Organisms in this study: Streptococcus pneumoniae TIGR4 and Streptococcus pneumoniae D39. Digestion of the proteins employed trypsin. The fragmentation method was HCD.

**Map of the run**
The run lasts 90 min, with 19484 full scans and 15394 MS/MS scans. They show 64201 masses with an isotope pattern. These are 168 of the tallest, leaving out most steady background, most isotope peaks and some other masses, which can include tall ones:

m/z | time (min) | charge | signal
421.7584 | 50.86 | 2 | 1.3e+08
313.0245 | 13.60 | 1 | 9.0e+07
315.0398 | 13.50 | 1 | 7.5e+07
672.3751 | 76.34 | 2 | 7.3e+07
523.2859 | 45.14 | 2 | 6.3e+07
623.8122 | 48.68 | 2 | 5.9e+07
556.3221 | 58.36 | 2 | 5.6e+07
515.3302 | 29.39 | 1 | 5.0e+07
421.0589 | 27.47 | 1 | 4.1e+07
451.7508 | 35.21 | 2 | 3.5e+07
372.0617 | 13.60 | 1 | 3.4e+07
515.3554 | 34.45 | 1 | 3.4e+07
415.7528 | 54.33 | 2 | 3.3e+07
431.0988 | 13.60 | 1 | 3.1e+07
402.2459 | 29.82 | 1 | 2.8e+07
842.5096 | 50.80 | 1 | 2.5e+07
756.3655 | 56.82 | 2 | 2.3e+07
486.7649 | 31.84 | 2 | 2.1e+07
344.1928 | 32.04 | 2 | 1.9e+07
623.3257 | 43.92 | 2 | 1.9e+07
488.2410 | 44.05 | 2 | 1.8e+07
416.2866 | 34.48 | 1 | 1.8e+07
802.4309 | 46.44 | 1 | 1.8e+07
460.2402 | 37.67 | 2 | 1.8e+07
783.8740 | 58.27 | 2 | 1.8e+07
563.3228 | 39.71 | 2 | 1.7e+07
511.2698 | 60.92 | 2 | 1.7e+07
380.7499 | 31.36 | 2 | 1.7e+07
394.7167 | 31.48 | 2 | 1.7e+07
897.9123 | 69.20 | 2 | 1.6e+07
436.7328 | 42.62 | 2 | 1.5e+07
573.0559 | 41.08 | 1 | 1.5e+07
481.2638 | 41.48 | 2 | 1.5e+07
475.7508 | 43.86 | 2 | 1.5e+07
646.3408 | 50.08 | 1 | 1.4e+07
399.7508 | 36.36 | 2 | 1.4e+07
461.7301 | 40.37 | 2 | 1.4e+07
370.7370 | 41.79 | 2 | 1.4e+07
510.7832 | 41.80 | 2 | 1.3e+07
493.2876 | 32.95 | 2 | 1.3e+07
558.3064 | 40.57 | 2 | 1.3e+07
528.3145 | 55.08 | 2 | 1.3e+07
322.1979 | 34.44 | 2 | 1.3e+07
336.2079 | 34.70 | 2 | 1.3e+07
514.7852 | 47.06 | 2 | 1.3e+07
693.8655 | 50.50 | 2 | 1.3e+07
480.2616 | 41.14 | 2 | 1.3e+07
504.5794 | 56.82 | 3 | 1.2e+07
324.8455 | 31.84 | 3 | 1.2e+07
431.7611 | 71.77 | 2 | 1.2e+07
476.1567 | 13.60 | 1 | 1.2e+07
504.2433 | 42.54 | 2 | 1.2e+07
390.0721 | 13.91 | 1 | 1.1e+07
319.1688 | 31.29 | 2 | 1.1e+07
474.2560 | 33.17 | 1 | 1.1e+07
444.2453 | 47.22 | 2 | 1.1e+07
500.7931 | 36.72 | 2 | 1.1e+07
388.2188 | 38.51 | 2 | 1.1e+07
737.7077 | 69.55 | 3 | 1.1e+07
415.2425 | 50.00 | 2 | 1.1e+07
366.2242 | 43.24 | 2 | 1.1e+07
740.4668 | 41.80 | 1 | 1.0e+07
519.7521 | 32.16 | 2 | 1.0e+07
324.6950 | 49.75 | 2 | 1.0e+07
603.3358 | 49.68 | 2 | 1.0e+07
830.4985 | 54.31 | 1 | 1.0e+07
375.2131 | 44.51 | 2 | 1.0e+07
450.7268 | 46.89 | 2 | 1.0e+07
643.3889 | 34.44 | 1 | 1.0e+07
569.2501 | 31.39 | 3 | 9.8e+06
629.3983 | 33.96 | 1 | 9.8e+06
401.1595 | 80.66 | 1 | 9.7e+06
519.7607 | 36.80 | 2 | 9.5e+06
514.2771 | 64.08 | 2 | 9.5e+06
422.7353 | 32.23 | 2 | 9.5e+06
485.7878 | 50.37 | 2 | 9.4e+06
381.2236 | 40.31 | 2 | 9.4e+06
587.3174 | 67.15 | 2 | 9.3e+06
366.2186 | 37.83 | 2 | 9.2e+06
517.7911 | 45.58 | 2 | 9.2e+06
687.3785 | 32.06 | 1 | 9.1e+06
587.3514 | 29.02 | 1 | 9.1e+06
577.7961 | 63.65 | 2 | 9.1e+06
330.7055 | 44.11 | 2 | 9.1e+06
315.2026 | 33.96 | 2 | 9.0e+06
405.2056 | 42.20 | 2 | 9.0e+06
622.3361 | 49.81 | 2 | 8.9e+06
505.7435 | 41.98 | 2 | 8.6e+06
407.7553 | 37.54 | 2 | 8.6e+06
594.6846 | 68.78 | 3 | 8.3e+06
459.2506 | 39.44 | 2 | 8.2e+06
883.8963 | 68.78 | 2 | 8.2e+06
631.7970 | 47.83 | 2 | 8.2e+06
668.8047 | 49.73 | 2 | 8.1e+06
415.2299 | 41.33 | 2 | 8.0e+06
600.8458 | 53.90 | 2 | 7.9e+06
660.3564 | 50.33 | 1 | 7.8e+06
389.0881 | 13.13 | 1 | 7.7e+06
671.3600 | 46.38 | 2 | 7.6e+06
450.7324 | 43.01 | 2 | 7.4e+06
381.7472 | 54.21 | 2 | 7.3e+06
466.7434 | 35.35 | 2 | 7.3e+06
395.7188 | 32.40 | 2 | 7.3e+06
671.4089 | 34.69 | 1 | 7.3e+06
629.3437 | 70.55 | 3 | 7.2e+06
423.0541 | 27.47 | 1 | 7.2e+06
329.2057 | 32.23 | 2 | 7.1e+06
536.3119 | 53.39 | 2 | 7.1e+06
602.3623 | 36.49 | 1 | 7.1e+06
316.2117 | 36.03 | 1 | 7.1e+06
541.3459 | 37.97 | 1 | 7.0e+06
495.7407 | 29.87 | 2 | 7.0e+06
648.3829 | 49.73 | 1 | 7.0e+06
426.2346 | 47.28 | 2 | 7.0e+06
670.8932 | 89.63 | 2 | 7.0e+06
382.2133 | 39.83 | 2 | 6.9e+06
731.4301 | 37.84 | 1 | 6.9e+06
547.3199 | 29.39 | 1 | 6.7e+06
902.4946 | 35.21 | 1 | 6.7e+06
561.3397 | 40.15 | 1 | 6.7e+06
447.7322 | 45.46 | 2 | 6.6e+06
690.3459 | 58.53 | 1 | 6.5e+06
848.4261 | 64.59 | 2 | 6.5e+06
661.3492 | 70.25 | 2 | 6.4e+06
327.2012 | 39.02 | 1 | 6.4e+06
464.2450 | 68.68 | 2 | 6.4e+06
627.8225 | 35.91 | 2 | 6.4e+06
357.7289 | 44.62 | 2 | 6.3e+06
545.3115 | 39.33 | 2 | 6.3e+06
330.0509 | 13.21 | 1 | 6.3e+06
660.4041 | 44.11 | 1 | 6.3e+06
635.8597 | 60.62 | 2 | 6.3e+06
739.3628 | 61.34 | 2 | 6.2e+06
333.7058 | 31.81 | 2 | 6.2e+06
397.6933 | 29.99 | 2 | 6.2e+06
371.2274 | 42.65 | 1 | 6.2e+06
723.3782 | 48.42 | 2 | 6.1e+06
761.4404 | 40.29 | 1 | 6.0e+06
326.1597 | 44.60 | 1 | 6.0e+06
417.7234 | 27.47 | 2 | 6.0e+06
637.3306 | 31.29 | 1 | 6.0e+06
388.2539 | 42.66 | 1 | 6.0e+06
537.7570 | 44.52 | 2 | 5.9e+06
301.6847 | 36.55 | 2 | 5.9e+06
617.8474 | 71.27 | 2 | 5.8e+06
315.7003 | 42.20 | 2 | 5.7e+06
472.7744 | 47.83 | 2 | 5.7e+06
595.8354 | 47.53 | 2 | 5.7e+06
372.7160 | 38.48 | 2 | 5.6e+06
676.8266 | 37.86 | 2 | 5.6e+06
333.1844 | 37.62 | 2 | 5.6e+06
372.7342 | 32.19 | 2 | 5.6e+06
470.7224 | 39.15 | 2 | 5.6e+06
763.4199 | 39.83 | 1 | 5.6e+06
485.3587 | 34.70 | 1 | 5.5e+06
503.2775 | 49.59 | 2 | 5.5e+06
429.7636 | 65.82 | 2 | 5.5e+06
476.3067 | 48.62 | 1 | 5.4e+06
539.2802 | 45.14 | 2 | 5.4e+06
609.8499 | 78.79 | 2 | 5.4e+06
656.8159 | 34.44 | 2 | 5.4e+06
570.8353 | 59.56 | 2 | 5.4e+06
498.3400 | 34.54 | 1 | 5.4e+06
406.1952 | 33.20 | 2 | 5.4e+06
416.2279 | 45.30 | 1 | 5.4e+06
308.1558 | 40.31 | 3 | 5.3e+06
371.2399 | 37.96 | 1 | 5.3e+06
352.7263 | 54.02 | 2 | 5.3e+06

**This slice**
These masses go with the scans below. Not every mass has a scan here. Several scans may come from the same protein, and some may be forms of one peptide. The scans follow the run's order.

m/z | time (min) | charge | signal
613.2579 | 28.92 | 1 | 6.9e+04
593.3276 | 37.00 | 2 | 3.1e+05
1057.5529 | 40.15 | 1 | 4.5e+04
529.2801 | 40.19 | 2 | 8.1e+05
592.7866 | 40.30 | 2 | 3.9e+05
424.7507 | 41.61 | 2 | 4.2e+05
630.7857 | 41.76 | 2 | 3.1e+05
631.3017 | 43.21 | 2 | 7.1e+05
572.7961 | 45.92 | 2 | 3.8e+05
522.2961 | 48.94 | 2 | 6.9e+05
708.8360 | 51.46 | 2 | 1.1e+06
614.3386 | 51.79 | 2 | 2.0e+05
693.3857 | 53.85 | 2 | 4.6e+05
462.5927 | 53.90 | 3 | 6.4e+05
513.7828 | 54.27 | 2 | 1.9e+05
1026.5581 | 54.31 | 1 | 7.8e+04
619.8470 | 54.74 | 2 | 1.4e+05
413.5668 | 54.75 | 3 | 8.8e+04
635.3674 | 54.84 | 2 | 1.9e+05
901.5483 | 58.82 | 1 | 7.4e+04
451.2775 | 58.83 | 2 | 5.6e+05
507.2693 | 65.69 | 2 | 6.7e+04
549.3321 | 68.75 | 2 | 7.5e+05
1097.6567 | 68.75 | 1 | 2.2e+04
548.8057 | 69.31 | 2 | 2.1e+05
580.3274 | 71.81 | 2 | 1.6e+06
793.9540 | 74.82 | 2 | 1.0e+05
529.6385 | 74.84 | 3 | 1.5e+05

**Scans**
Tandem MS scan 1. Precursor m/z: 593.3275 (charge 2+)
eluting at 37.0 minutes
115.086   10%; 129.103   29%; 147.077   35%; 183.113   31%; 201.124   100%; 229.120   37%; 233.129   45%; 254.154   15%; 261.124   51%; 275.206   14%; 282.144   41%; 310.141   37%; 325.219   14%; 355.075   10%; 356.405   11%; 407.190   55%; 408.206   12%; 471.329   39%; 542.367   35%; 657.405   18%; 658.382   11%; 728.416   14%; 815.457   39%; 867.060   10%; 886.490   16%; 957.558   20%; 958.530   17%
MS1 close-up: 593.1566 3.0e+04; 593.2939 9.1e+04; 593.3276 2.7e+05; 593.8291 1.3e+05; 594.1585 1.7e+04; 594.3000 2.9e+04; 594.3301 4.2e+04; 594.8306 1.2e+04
Call: EVAASADAPVKK
Conf.: almost certain
From: DUF4231 domain-containing protein (SPD_1729, A0A0H2ZND7)
Assigned peaks: 129.10 -> y1-H2O; 201.12 -> a2; 229.12 -> b2; 275.21 -> y2; 282.14 -> b3-H2O; 471.33 -> y4; 542.37 -> y5; 657.41 -> y6; 728.42 -> y7; 815.46 -> y8; 886.49 -> y9

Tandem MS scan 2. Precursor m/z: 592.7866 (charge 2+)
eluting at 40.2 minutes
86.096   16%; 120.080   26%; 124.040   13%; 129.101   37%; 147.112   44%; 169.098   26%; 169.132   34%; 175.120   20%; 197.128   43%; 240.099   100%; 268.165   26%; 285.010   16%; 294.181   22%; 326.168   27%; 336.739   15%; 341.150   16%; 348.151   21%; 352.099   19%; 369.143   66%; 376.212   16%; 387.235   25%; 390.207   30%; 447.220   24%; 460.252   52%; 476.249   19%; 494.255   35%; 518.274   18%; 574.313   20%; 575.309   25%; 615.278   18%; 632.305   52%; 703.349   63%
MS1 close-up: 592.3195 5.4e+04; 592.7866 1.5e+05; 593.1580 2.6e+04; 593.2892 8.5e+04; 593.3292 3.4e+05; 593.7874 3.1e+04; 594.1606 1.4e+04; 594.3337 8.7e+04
Call: (pyro)-QQELANQSQR
Conf.: almost certain
From: Cell division protein SepF (sepF, Q04JA5)
Assigned peaks: 86.10 -> imm L/I; 175.12 -> y1; 240.10 -> b2; 341.15 -> a3; 369.14 -> b3; 390.21 -> y3; 518.27 -> y4; 615.28 -> y5-NH3; 632.31 -> y5; 703.35 -> y6

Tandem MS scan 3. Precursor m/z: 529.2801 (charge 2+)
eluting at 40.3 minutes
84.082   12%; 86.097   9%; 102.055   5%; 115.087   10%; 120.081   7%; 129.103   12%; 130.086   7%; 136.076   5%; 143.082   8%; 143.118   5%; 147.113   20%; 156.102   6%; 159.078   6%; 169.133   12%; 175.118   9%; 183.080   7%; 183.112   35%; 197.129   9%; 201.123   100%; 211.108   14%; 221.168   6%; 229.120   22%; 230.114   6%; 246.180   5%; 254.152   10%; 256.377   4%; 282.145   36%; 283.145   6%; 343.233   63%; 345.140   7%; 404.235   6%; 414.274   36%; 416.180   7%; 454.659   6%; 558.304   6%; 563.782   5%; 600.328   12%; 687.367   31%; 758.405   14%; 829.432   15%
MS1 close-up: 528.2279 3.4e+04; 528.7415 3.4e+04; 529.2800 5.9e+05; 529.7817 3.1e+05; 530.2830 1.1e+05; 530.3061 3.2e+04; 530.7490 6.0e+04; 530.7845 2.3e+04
Compared with scan 1, this peptide measures about 128.09 Da lighter. Shared peaks include scan 1's b2. Moved by the same mass: scan 1's y2 to 147.11 (y1 here), y4 to 343.23 (y3 here), y5 to 414.27 (y4 here), y7 to 600.33 (y6 here), y8 to 687.37 (y7 here).
Call: EVAASADAPVK
Conf.: almost certain
From: DUF4231 domain-containing protein (SPD_1729, A0A0H2ZND7)
Assigned peaks: 84.08 -> imm K-NH3; 102.06 -> a1; 115.09 -> int AA-CO; 129.10 -> y1-H2O; 130.09 -> y1-NH3; 143.08 -> int AA; 147.11 -> y1; 159.08 -> int AS; 169.13 -> int PV-CO; 197.13 -> int PV; 201.12 -> a2; 211.11 -> b2-H2O; 229.12 -> b2; 230.11 -> int AAS; 246.18 -> y2; 282.15 -> b3-H2O; 343.23 -> y3; 345.14 -> int ASAD; 414.27 -> y4; 600.33 -> y6; 687.37 -> y7; 758.41 -> y8; 829.43 -> y9

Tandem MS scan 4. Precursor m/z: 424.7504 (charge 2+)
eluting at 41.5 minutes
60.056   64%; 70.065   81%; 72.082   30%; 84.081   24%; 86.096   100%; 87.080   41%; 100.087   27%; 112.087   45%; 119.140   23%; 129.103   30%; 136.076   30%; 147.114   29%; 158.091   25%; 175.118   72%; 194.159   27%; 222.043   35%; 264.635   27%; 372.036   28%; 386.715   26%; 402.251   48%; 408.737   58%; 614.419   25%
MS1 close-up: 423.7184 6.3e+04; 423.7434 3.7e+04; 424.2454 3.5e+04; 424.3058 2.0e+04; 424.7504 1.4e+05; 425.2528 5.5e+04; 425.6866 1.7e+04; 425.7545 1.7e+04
Call: no peptide assigned

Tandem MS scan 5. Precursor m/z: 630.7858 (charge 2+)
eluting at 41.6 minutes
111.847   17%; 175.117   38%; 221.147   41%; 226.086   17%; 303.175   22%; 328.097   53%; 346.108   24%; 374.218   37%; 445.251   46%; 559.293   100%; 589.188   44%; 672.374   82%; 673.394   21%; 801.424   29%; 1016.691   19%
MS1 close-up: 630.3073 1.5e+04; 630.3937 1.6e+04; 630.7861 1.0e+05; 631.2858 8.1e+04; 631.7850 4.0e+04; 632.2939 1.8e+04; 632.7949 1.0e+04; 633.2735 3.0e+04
Call: (pyro)-QSM(ox)NEINAAQR
Conf.: almost certain
From: Hypersensitive-induced reaction protein 4 (SPD_1984, A0A0H2ZQC2)
Assigned peaks: 175.12 -> y1; 303.18 -> y2; 328.10 -> b3-H2O; 346.11 -> b3; 374.22 -> y3; 445.25 -> y4; 559.29 -> y5; 589.19 -> b5; 672.37 -> y6; 801.42 -> y7

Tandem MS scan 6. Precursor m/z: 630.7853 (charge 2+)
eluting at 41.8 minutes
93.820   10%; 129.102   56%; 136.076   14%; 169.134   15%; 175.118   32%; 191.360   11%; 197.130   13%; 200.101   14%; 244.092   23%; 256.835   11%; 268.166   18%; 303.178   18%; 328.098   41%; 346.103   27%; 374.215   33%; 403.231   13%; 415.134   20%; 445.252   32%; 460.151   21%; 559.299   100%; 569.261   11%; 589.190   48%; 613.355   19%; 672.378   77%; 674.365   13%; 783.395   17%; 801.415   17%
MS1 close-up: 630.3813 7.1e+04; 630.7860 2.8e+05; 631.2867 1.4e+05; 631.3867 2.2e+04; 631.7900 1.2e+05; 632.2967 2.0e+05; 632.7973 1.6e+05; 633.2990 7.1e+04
Same precursor as scan 5 and at about the same time. Shared peaks include scan 5's b5, y1, y2, y3, y4, y5, y6 and y7.
Call: (pyro)-QSM(ox)NEINAAQR
Conf.: almost certain
From: Hypersensitive-induced reaction protein 4 (SPD_1984, A0A0H2ZQC2)
Assigned peaks: 175.12 -> y1; 200.10 -> int AQ; 244.09 -> int NE; 303.18 -> y2; 328.10 -> b3-H2O; 346.10 -> b3; 374.22 -> y3; 445.25 -> y4; 460.15 -> b4; 559.30 -> y5; 589.19 -> b5; 672.38 -> y6; 801.42 -> y7

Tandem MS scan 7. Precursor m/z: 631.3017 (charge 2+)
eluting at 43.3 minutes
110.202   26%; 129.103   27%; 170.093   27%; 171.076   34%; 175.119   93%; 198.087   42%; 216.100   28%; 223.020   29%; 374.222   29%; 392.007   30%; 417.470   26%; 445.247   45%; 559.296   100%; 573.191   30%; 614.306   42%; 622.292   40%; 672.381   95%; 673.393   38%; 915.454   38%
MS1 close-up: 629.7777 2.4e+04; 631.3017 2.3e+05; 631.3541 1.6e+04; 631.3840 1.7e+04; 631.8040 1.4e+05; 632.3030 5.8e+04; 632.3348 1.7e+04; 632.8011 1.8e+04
Against scan 5, this peptide measures about 1.03 Da heavier. The peaks in common include that scan's y1, y4, y5 and y6.
Call: QSMNEINAAQR
Conf.: almost certain
From: Hypersensitive-induced reaction protein 4 (SPD_1984, A0A0H2ZQC2)
Assigned peaks: 175.12 -> y1; 198.09 -> b2-H2O; 216.10 -> b2; 445.25 -> y4; 559.30 -> y5; 573.19 -> b5-NH3; 622.29 -> prec-H2O^2+; 672.38 -> y6; 915.45 -> y8

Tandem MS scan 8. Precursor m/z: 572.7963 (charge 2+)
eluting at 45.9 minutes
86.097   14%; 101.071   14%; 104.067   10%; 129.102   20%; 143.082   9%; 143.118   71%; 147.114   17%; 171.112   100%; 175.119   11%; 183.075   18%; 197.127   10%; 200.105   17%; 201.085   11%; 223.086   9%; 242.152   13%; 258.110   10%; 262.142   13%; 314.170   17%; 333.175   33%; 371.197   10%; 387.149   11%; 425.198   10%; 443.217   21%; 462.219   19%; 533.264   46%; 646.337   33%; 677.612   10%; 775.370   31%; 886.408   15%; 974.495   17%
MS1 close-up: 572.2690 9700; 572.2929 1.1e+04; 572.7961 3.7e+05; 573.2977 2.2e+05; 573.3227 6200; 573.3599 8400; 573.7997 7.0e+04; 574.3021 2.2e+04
Call: VAAQELAEADK
Conf.: almost certain
From: Hypersensitive-induced reaction protein 4 (SPD_1984, A0A0H2ZQC2)
Assigned peaks: 86.10 -> imm L/I; 101.07 -> imm Q; 129.10 -> y1-H2O; 143.08 -> int AA; 143.12 -> a2; 147.11 -> y1; 171.11 -> b2; 200.11 -> int AQ; 242.15 -> b3; 258.11 -> int QE; 262.14 -> y2; 314.17 -> int ELA; 333.18 -> y3; 443.22 -> y8-H2O^2+; 462.22 -> y4; 533.26 -> y5; 646.34 -> y6; 775.37 -> y7; 886.41 -> y8-NH3; 974.50 -> y9

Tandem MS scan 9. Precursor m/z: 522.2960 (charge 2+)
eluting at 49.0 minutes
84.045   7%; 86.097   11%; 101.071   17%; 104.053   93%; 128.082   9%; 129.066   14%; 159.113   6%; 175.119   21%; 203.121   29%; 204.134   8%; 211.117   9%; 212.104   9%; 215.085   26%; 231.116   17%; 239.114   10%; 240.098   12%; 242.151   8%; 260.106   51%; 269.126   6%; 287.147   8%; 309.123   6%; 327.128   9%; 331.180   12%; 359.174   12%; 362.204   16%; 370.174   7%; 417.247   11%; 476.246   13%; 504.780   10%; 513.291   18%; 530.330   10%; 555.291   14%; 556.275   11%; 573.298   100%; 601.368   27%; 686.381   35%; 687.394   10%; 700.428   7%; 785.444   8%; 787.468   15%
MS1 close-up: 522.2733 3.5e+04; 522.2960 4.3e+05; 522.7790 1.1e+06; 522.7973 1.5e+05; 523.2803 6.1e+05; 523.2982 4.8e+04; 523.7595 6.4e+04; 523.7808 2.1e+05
Call: QQSVAIIER
Conf.: almost certain
From: Hypersensitive-induced reaction protein 4 (SPD_1984, A0A0H2ZQC2)
Assigned peaks: 84.05 -> imm E-H2O; 86.10 -> imm L/I; 101.07 -> a1; 175.12 -> y1; 239.11 -> b2-H2O; 240.10 -> b2-NH3; 327.13 -> b3-NH3; 417.25 -> y3; 513.29 -> prec-H2O^2+; 530.33 -> y4; 601.37 -> y5; 700.43 -> y6; 787.47 -> y7
Probably co-isolated: GAMVLPNGTGK, charge 2, m/z 522.78; its peaks: 129.07 -> b2; 204.13 -> y2; 260.11 -> b3; 359.17 -> b4; 362.20 -> y4; 476.25 -> y5; 573.30 -> y6; 686.38 -> y7

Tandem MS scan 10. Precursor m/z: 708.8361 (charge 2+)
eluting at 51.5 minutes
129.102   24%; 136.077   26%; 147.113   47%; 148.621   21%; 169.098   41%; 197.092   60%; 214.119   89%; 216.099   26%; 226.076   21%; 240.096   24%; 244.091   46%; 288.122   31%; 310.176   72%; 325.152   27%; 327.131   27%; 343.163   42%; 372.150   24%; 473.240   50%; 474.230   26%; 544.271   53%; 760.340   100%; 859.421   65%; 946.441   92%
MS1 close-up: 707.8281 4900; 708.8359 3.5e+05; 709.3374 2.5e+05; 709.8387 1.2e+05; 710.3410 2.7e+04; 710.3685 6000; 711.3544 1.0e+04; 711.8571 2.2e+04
Call: VNEQSVTDAYYK
Conf.: almost certain
From: Hypersensitive-induced reaction protein 4 (SPD_1984, A0A0H2ZQC2)
Assigned peaks: 129.10 -> y1-H2O; 136.08 -> imm Y; 147.11 -> y1; 197.09 -> b2-NH3; 214.12 -> b2; 216.10 -> int QS; 244.09 -> int NE; 288.12 -> int TDA; 310.18 -> y2; 325.15 -> b3-H2O; 327.13 -> int YY; 343.16 -> b3; 372.15 -> int NEQ; 473.24 -> y3; 544.27 -> y4; 859.42 -> y7; 946.44 -> y8

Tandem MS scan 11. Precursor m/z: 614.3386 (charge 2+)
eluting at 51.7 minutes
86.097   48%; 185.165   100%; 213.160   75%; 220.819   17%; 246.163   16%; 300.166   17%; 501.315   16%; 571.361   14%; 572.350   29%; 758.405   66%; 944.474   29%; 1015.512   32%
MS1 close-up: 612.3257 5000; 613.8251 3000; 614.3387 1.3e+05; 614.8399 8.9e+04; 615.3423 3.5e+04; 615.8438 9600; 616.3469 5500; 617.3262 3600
Call: VLAGEGEAAIAAR
Conf.: highly likely
From: LysM domain-containing protein (SPD_1429, A0A0H2ZPH5)
Assigned peaks: 86.10 -> imm L/I; 185.17 -> a2; 213.16 -> b2; 300.17 -> y3-NH3; 501.32 -> y5; 572.35 -> y6; 758.41 -> y8; 944.47 -> y10; 1015.51 -> y11

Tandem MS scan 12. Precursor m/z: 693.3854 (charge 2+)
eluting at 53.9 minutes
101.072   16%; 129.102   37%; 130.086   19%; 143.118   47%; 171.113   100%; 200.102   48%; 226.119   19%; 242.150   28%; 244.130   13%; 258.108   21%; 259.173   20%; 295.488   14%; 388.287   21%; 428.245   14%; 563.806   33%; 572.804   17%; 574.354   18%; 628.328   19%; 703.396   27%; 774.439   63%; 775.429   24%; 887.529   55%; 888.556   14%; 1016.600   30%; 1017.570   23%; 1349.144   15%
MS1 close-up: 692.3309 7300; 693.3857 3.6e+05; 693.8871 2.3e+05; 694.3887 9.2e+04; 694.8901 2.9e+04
Against scan 8, this peptide measures about 241.18 Da heavier. Shared peaks include that scan's b2 and b3. Moved by the same mass: scan 8's y1 to 388.29 (y3 here), y3 to 574.35 (y5 here), y4 to 703.40 (y6 here), y5 to 774.44 (y7 here), y6 to 887.53 (y8 here).
Call: VAAQELAEADKIK
Conf.: almost certain
From: Hypersensitive-induced reaction protein 4 (SPD_1984, A0A0H2ZQC2)
Assigned peaks: 101.07 -> imm Q; 129.10 -> y1-H2O; 130.09 -> y1-NH3; 143.12 -> a2; 171.11 -> b2; 200.10 -> int AQ; 242.15 -> b3; 244.13 -> int DK; 258.11 -> int QE; 388.29 -> y3; 563.81 -> y10-H2O^2+; 572.80 -> y10^2+; 574.35 -> y5; 703.40 -> y6; 774.44 -> y7; 887.53 -> y8

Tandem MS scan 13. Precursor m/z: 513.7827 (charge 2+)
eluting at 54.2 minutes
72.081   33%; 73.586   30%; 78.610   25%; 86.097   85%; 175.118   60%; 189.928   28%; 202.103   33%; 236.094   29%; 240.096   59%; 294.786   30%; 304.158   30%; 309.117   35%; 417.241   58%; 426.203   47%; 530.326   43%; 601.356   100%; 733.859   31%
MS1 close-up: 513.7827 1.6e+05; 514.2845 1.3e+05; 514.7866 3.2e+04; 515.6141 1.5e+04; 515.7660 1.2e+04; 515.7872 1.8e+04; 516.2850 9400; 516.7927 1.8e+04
Compared with scan 9, this peptide measures about 17.03 Da lighter. Shared peaks include scan 9's y1, y3, y4 and y5.
Call: (pyro)-QQSVAIIER
Conf.: almost certain
From: Hypersensitive-induced reaction protein 4 (SPD_1984, A0A0H2ZQC2)
Assigned peaks: 72.08 -> imm V; 86.10 -> imm L/I; 175.12 -> y1; 240.10 -> b2; 304.16 -> y2; 309.12 -> b3-H2O; 417.24 -> y3; 426.20 -> b4; 530.33 -> y4; 601.36 -> y5

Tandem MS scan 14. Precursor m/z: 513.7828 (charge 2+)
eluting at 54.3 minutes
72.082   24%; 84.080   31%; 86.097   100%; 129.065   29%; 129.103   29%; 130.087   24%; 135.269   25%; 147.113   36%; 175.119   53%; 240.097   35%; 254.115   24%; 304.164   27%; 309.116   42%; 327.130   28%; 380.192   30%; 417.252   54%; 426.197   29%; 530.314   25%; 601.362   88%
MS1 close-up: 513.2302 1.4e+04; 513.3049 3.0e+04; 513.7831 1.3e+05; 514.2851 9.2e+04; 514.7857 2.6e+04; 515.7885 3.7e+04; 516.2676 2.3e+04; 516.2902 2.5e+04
Same precursor as scan 13 and at about the same time. The peaks in common include that scan's b2, b4, y1, y2, y3 and y5.
Call: (pyro)-QQSVAIIER
Conf.: almost certain
From: Hypersensitive-induced reaction protein 4 (SPD_1984, A0A0H2ZQC2)
Assigned peaks: 72.08 -> imm V; 86.10 -> imm L/I; 175.12 -> y1; 240.10 -> b2; 304.16 -> y2; 309.12 -> b3-H2O; 327.13 -> b3; 417.25 -> y3; 426.20 -> b4; 601.36 -> y5

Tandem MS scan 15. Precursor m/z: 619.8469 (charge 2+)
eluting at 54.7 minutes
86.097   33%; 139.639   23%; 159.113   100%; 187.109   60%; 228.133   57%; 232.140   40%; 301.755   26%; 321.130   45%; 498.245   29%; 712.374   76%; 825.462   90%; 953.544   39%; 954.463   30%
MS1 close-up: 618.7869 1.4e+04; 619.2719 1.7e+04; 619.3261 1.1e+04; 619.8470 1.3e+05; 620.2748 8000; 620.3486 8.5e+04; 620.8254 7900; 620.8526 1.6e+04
Call: SVVQLTIHEGR
Conf.: almost certain
From: Pseudouridine synthase (rluB, A0A0H2ZM97)
Assigned peaks: 86.10 -> imm L/I; 159.11 -> a2; 187.11 -> b2; 228.13 -> int VQ; 232.14 -> y2; 498.25 -> y4; 712.37 -> y6; 825.46 -> y7

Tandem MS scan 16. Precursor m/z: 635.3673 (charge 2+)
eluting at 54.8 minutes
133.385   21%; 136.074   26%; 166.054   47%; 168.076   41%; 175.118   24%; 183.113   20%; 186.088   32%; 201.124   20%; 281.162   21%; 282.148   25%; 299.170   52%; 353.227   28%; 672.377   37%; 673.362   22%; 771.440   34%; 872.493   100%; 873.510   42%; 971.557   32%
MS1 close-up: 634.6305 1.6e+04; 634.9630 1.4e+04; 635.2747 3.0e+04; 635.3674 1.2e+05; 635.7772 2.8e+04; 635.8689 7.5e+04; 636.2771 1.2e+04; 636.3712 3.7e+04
Call: QGLVTVNGQVVR
Conf.: almost certain
From: Pseudouridine synthase (rluB, A0A0H2ZM97)
Assigned peaks: 168.08 -> b2-H2O; 175.12 -> y1; 183.11 -> int VT-H2O; 186.09 -> b2; 201.12 -> int VT; 281.16 -> b3-H2O; 282.15 -> b3-NH3; 299.17 -> b3; 672.38 -> y6; 771.44 -> y7; 872.49 -> y8; 971.56 -> y9

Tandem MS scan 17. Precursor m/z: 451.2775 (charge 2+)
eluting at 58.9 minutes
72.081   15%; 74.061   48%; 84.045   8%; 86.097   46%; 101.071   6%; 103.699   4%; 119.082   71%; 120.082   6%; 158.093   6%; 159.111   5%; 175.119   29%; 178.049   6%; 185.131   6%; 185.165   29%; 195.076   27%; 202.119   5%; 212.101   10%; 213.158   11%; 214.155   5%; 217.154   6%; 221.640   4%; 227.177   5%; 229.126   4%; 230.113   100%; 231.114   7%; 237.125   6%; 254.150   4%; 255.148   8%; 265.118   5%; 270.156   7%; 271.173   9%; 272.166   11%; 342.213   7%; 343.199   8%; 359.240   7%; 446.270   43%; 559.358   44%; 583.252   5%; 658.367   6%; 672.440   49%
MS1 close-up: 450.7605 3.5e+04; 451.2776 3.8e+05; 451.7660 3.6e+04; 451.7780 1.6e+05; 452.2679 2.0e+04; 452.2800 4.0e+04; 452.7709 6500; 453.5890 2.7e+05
Call: TQILSALR
Conf.: almost certain
From: Hypersensitive-induced reaction protein 4 (SPD_1984, A0A0H2ZQC2)
Assigned peaks: 74.06 -> a1; 84.05 -> imm Q-NH3; 86.10 -> imm L/I; 101.07 -> imm Q; 158.09 -> y1-NH3; 175.12 -> y1; 202.12 -> a2; 212.10 -> b2-H2O; 227.18 -> int IL; 230.11 -> b2; 271.17 -> y2-NH3; 342.21 -> y3-NH3; 343.20 -> b3; 359.24 -> y3; 446.27 -> y4; 559.36 -> y5; 672.44 -> y6

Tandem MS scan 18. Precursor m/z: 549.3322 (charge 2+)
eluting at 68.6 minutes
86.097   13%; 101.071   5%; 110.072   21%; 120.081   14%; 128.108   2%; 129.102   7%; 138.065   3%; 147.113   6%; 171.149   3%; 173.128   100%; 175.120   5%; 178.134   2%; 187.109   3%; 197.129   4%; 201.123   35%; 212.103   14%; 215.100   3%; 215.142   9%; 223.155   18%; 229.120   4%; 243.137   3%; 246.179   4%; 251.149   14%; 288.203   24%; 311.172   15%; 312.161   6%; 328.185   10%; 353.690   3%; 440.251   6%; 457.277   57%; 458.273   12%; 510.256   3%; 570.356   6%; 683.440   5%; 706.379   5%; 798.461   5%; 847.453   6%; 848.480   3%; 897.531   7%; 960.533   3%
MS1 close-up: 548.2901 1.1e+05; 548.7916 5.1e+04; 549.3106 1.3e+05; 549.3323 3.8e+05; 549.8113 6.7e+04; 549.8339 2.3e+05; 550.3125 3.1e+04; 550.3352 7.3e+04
Call: TVVDLLPNVK
Conf.: almost certain
From: Pseudouridine synthase (rluB, A0A0H2ZM97)
Assigned peaks: 86.10 -> imm L/I; 129.10 -> y1-H2O; 147.11 -> y1; 173.13 -> a2; 201.12 -> b2; 212.10 -> int PN; 215.10 -> int VD; 246.18 -> y2; 328.19 -> int VDL; 440.25 -> y4-NH3; 457.28 -> y4; 570.36 -> y5; 683.44 -> y6; 798.46 -> y7; 897.53 -> y8

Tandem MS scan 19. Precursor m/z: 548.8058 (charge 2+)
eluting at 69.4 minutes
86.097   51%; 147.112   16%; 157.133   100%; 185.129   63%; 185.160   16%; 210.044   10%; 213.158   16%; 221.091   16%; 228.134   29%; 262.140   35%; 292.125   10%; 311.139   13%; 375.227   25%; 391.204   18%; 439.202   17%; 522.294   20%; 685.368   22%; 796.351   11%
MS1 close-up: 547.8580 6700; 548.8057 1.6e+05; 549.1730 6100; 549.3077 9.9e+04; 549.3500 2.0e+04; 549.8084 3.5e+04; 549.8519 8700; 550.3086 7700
Call: ALVQYFIDK
Conf.: almost certain
From: N-acetylneuraminate lyase (SP_1676, A0A0H2UR28)
Assigned peaks: 86.10 -> imm L/I; 147.11 -> y1; 157.13 -> a2; 185.13 -> b2; 228.13 -> int VQ; 262.14 -> y2; 311.14 -> int YF; 375.23 -> y3; 439.20 -> int QYF; 522.29 -> y4; 685.37 -> y5

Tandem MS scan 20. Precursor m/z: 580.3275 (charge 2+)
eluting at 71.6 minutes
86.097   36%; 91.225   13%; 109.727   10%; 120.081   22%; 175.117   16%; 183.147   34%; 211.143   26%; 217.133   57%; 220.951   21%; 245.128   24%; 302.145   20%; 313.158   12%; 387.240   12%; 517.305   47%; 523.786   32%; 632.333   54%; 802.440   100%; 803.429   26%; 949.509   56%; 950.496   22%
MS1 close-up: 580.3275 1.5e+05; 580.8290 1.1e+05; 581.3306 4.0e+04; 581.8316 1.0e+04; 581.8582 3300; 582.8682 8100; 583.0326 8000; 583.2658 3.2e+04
Call: LPFGIDSIAAR
Conf.: almost certain
From: Hypersensitive-induced reaction protein 4 (SPD_1984, A0A0H2ZQC2)
Assigned peaks: 86.10 -> imm L/I; 120.08 -> imm F; 175.12 -> y1; 183.15 -> a2; 211.14 -> b2; 217.13 -> int PF-CO; 245.13 -> int PF; 517.31 -> y5; 523.79 -> y10^2+; 632.33 -> y6; 802.44 -> y8; 949.51 -> y9

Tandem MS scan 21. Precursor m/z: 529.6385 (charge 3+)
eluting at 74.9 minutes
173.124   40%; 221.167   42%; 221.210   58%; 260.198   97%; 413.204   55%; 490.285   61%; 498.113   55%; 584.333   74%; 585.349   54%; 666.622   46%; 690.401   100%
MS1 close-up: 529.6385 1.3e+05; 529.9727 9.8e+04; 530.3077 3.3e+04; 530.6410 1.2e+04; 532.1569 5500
Call: KAIVDGLAESITELK
Conf.: highly likely
From: Hypersensitive-induced reaction protein 4 (SPD_1984, A0A0H2ZQC2)
Assigned peaks: 260.20 -> y2; 490.29 -> y4; 584.33 -> b6; 585.35 -> y5-H2O; 690.40 -> y6

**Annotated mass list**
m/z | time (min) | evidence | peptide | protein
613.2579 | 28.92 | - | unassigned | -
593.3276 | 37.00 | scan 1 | EVAASADAPVKK | DUF4231 domain-containing protein (A0A0H2ZND7)
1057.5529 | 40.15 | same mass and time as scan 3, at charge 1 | EVAASADAPVK | DUF4231 domain-containing protein (A0A0H2ZND7)
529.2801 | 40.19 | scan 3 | EVAASADAPVK | DUF4231 domain-containing protein (A0A0H2ZND7)
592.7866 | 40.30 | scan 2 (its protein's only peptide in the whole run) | (pyro)-QQELANQSQR | sepF (rests on one peptide)
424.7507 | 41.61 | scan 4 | unassigned | -
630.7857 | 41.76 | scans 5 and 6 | (pyro)-QSM(ox)NEINAAQR | Hypersensitive-induced reaction protein 4 (A0A0H2ZQC2)
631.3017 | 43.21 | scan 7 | QSMNEINAAQR | Hypersensitive-induced reaction protein 4 (A0A0H2ZQC2)
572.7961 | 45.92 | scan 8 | VAAQELAEADK | Hypersensitive-induced reaction protein 4 (A0A0H2ZQC2)
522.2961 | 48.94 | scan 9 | QQSVAIIER | Hypersensitive-induced reaction protein 4 (A0A0H2ZQC2)
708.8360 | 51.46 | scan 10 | VNEQSVTDAYYK | Hypersensitive-induced reaction protein 4 (A0A0H2ZQC2)
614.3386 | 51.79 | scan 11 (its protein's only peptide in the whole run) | VLAGEGEAAIAAR | LysM domain-containing protein (A0A0H2ZPH5) (rests on one peptide)
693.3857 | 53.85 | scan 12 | VAAQELAEADKIK | Hypersensitive-induced reaction protein 4 (A0A0H2ZQC2)
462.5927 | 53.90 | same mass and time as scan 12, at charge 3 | VAAQELAEADKIK | Hypersensitive-induced reaction protein 4 (A0A0H2ZQC2)
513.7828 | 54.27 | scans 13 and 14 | (pyro)-QQSVAIIER | Hypersensitive-induced reaction protein 4 (A0A0H2ZQC2)
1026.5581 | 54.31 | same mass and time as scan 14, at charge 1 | (pyro)-QQSVAIIER | Hypersensitive-induced reaction protein 4 (A0A0H2ZQC2)
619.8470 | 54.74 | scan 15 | SVVQLTIHEGR | rluB
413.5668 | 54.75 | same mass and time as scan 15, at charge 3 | SVVQLTIHEGR | rluB
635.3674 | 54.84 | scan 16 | QGLVTVNGQVVR | rluB
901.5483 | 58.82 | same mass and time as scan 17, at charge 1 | TQILSALR | Hypersensitive-induced reaction protein 4 (A0A0H2ZQC2)
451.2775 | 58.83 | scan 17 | TQILSALR | Hypersensitive-induced reaction protein 4 (A0A0H2ZQC2)
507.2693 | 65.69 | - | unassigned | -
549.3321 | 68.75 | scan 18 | TVVDLLPNVK | rluB
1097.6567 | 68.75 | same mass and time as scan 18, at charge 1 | TVVDLLPNVK | rluB
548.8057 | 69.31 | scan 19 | ALVQYFIDK | N-acetylneuraminate lyase (A0A0H2UR28)
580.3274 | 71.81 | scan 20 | LPFGIDSIAAR | Hypersensitive-induced reaction protein 4 (A0A0H2ZQC2)
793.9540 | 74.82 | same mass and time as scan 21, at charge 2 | KAIVDGLAESITELK | Hypersensitive-induced reaction protein 4 (A0A0H2ZQC2)
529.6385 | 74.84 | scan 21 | KAIVDGLAESITELK | Hypersensitive-induced reaction protein 4 (A0A0H2ZQC2)

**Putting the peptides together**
- Scans 1 and 3: 2 peptides of DUF4231 domain-containing protein (SPD_1729, A0A0H2ZND7). These scans cover residues 140-151 of its 152 residues.
- Scans 5, 6, 7, 8, 9, 10, 12, 13, 14, 17, 20 and 21: 8 peptides of Hypersensitive-induced reaction protein 4 (SPD_1984, A0A0H2ZQC2). These scans cover residues 29-37, 53-63, 95-106, 176-186, 189-201, 225-239 and 288-295 of its 299 residues.
- Scans 15, 16 and 18: 3 peptides of Pseudouridine synthase (rluB, A0A0H2ZM97). These scans cover residues 24-35, 82-91 and 175-185 of its 240 residues.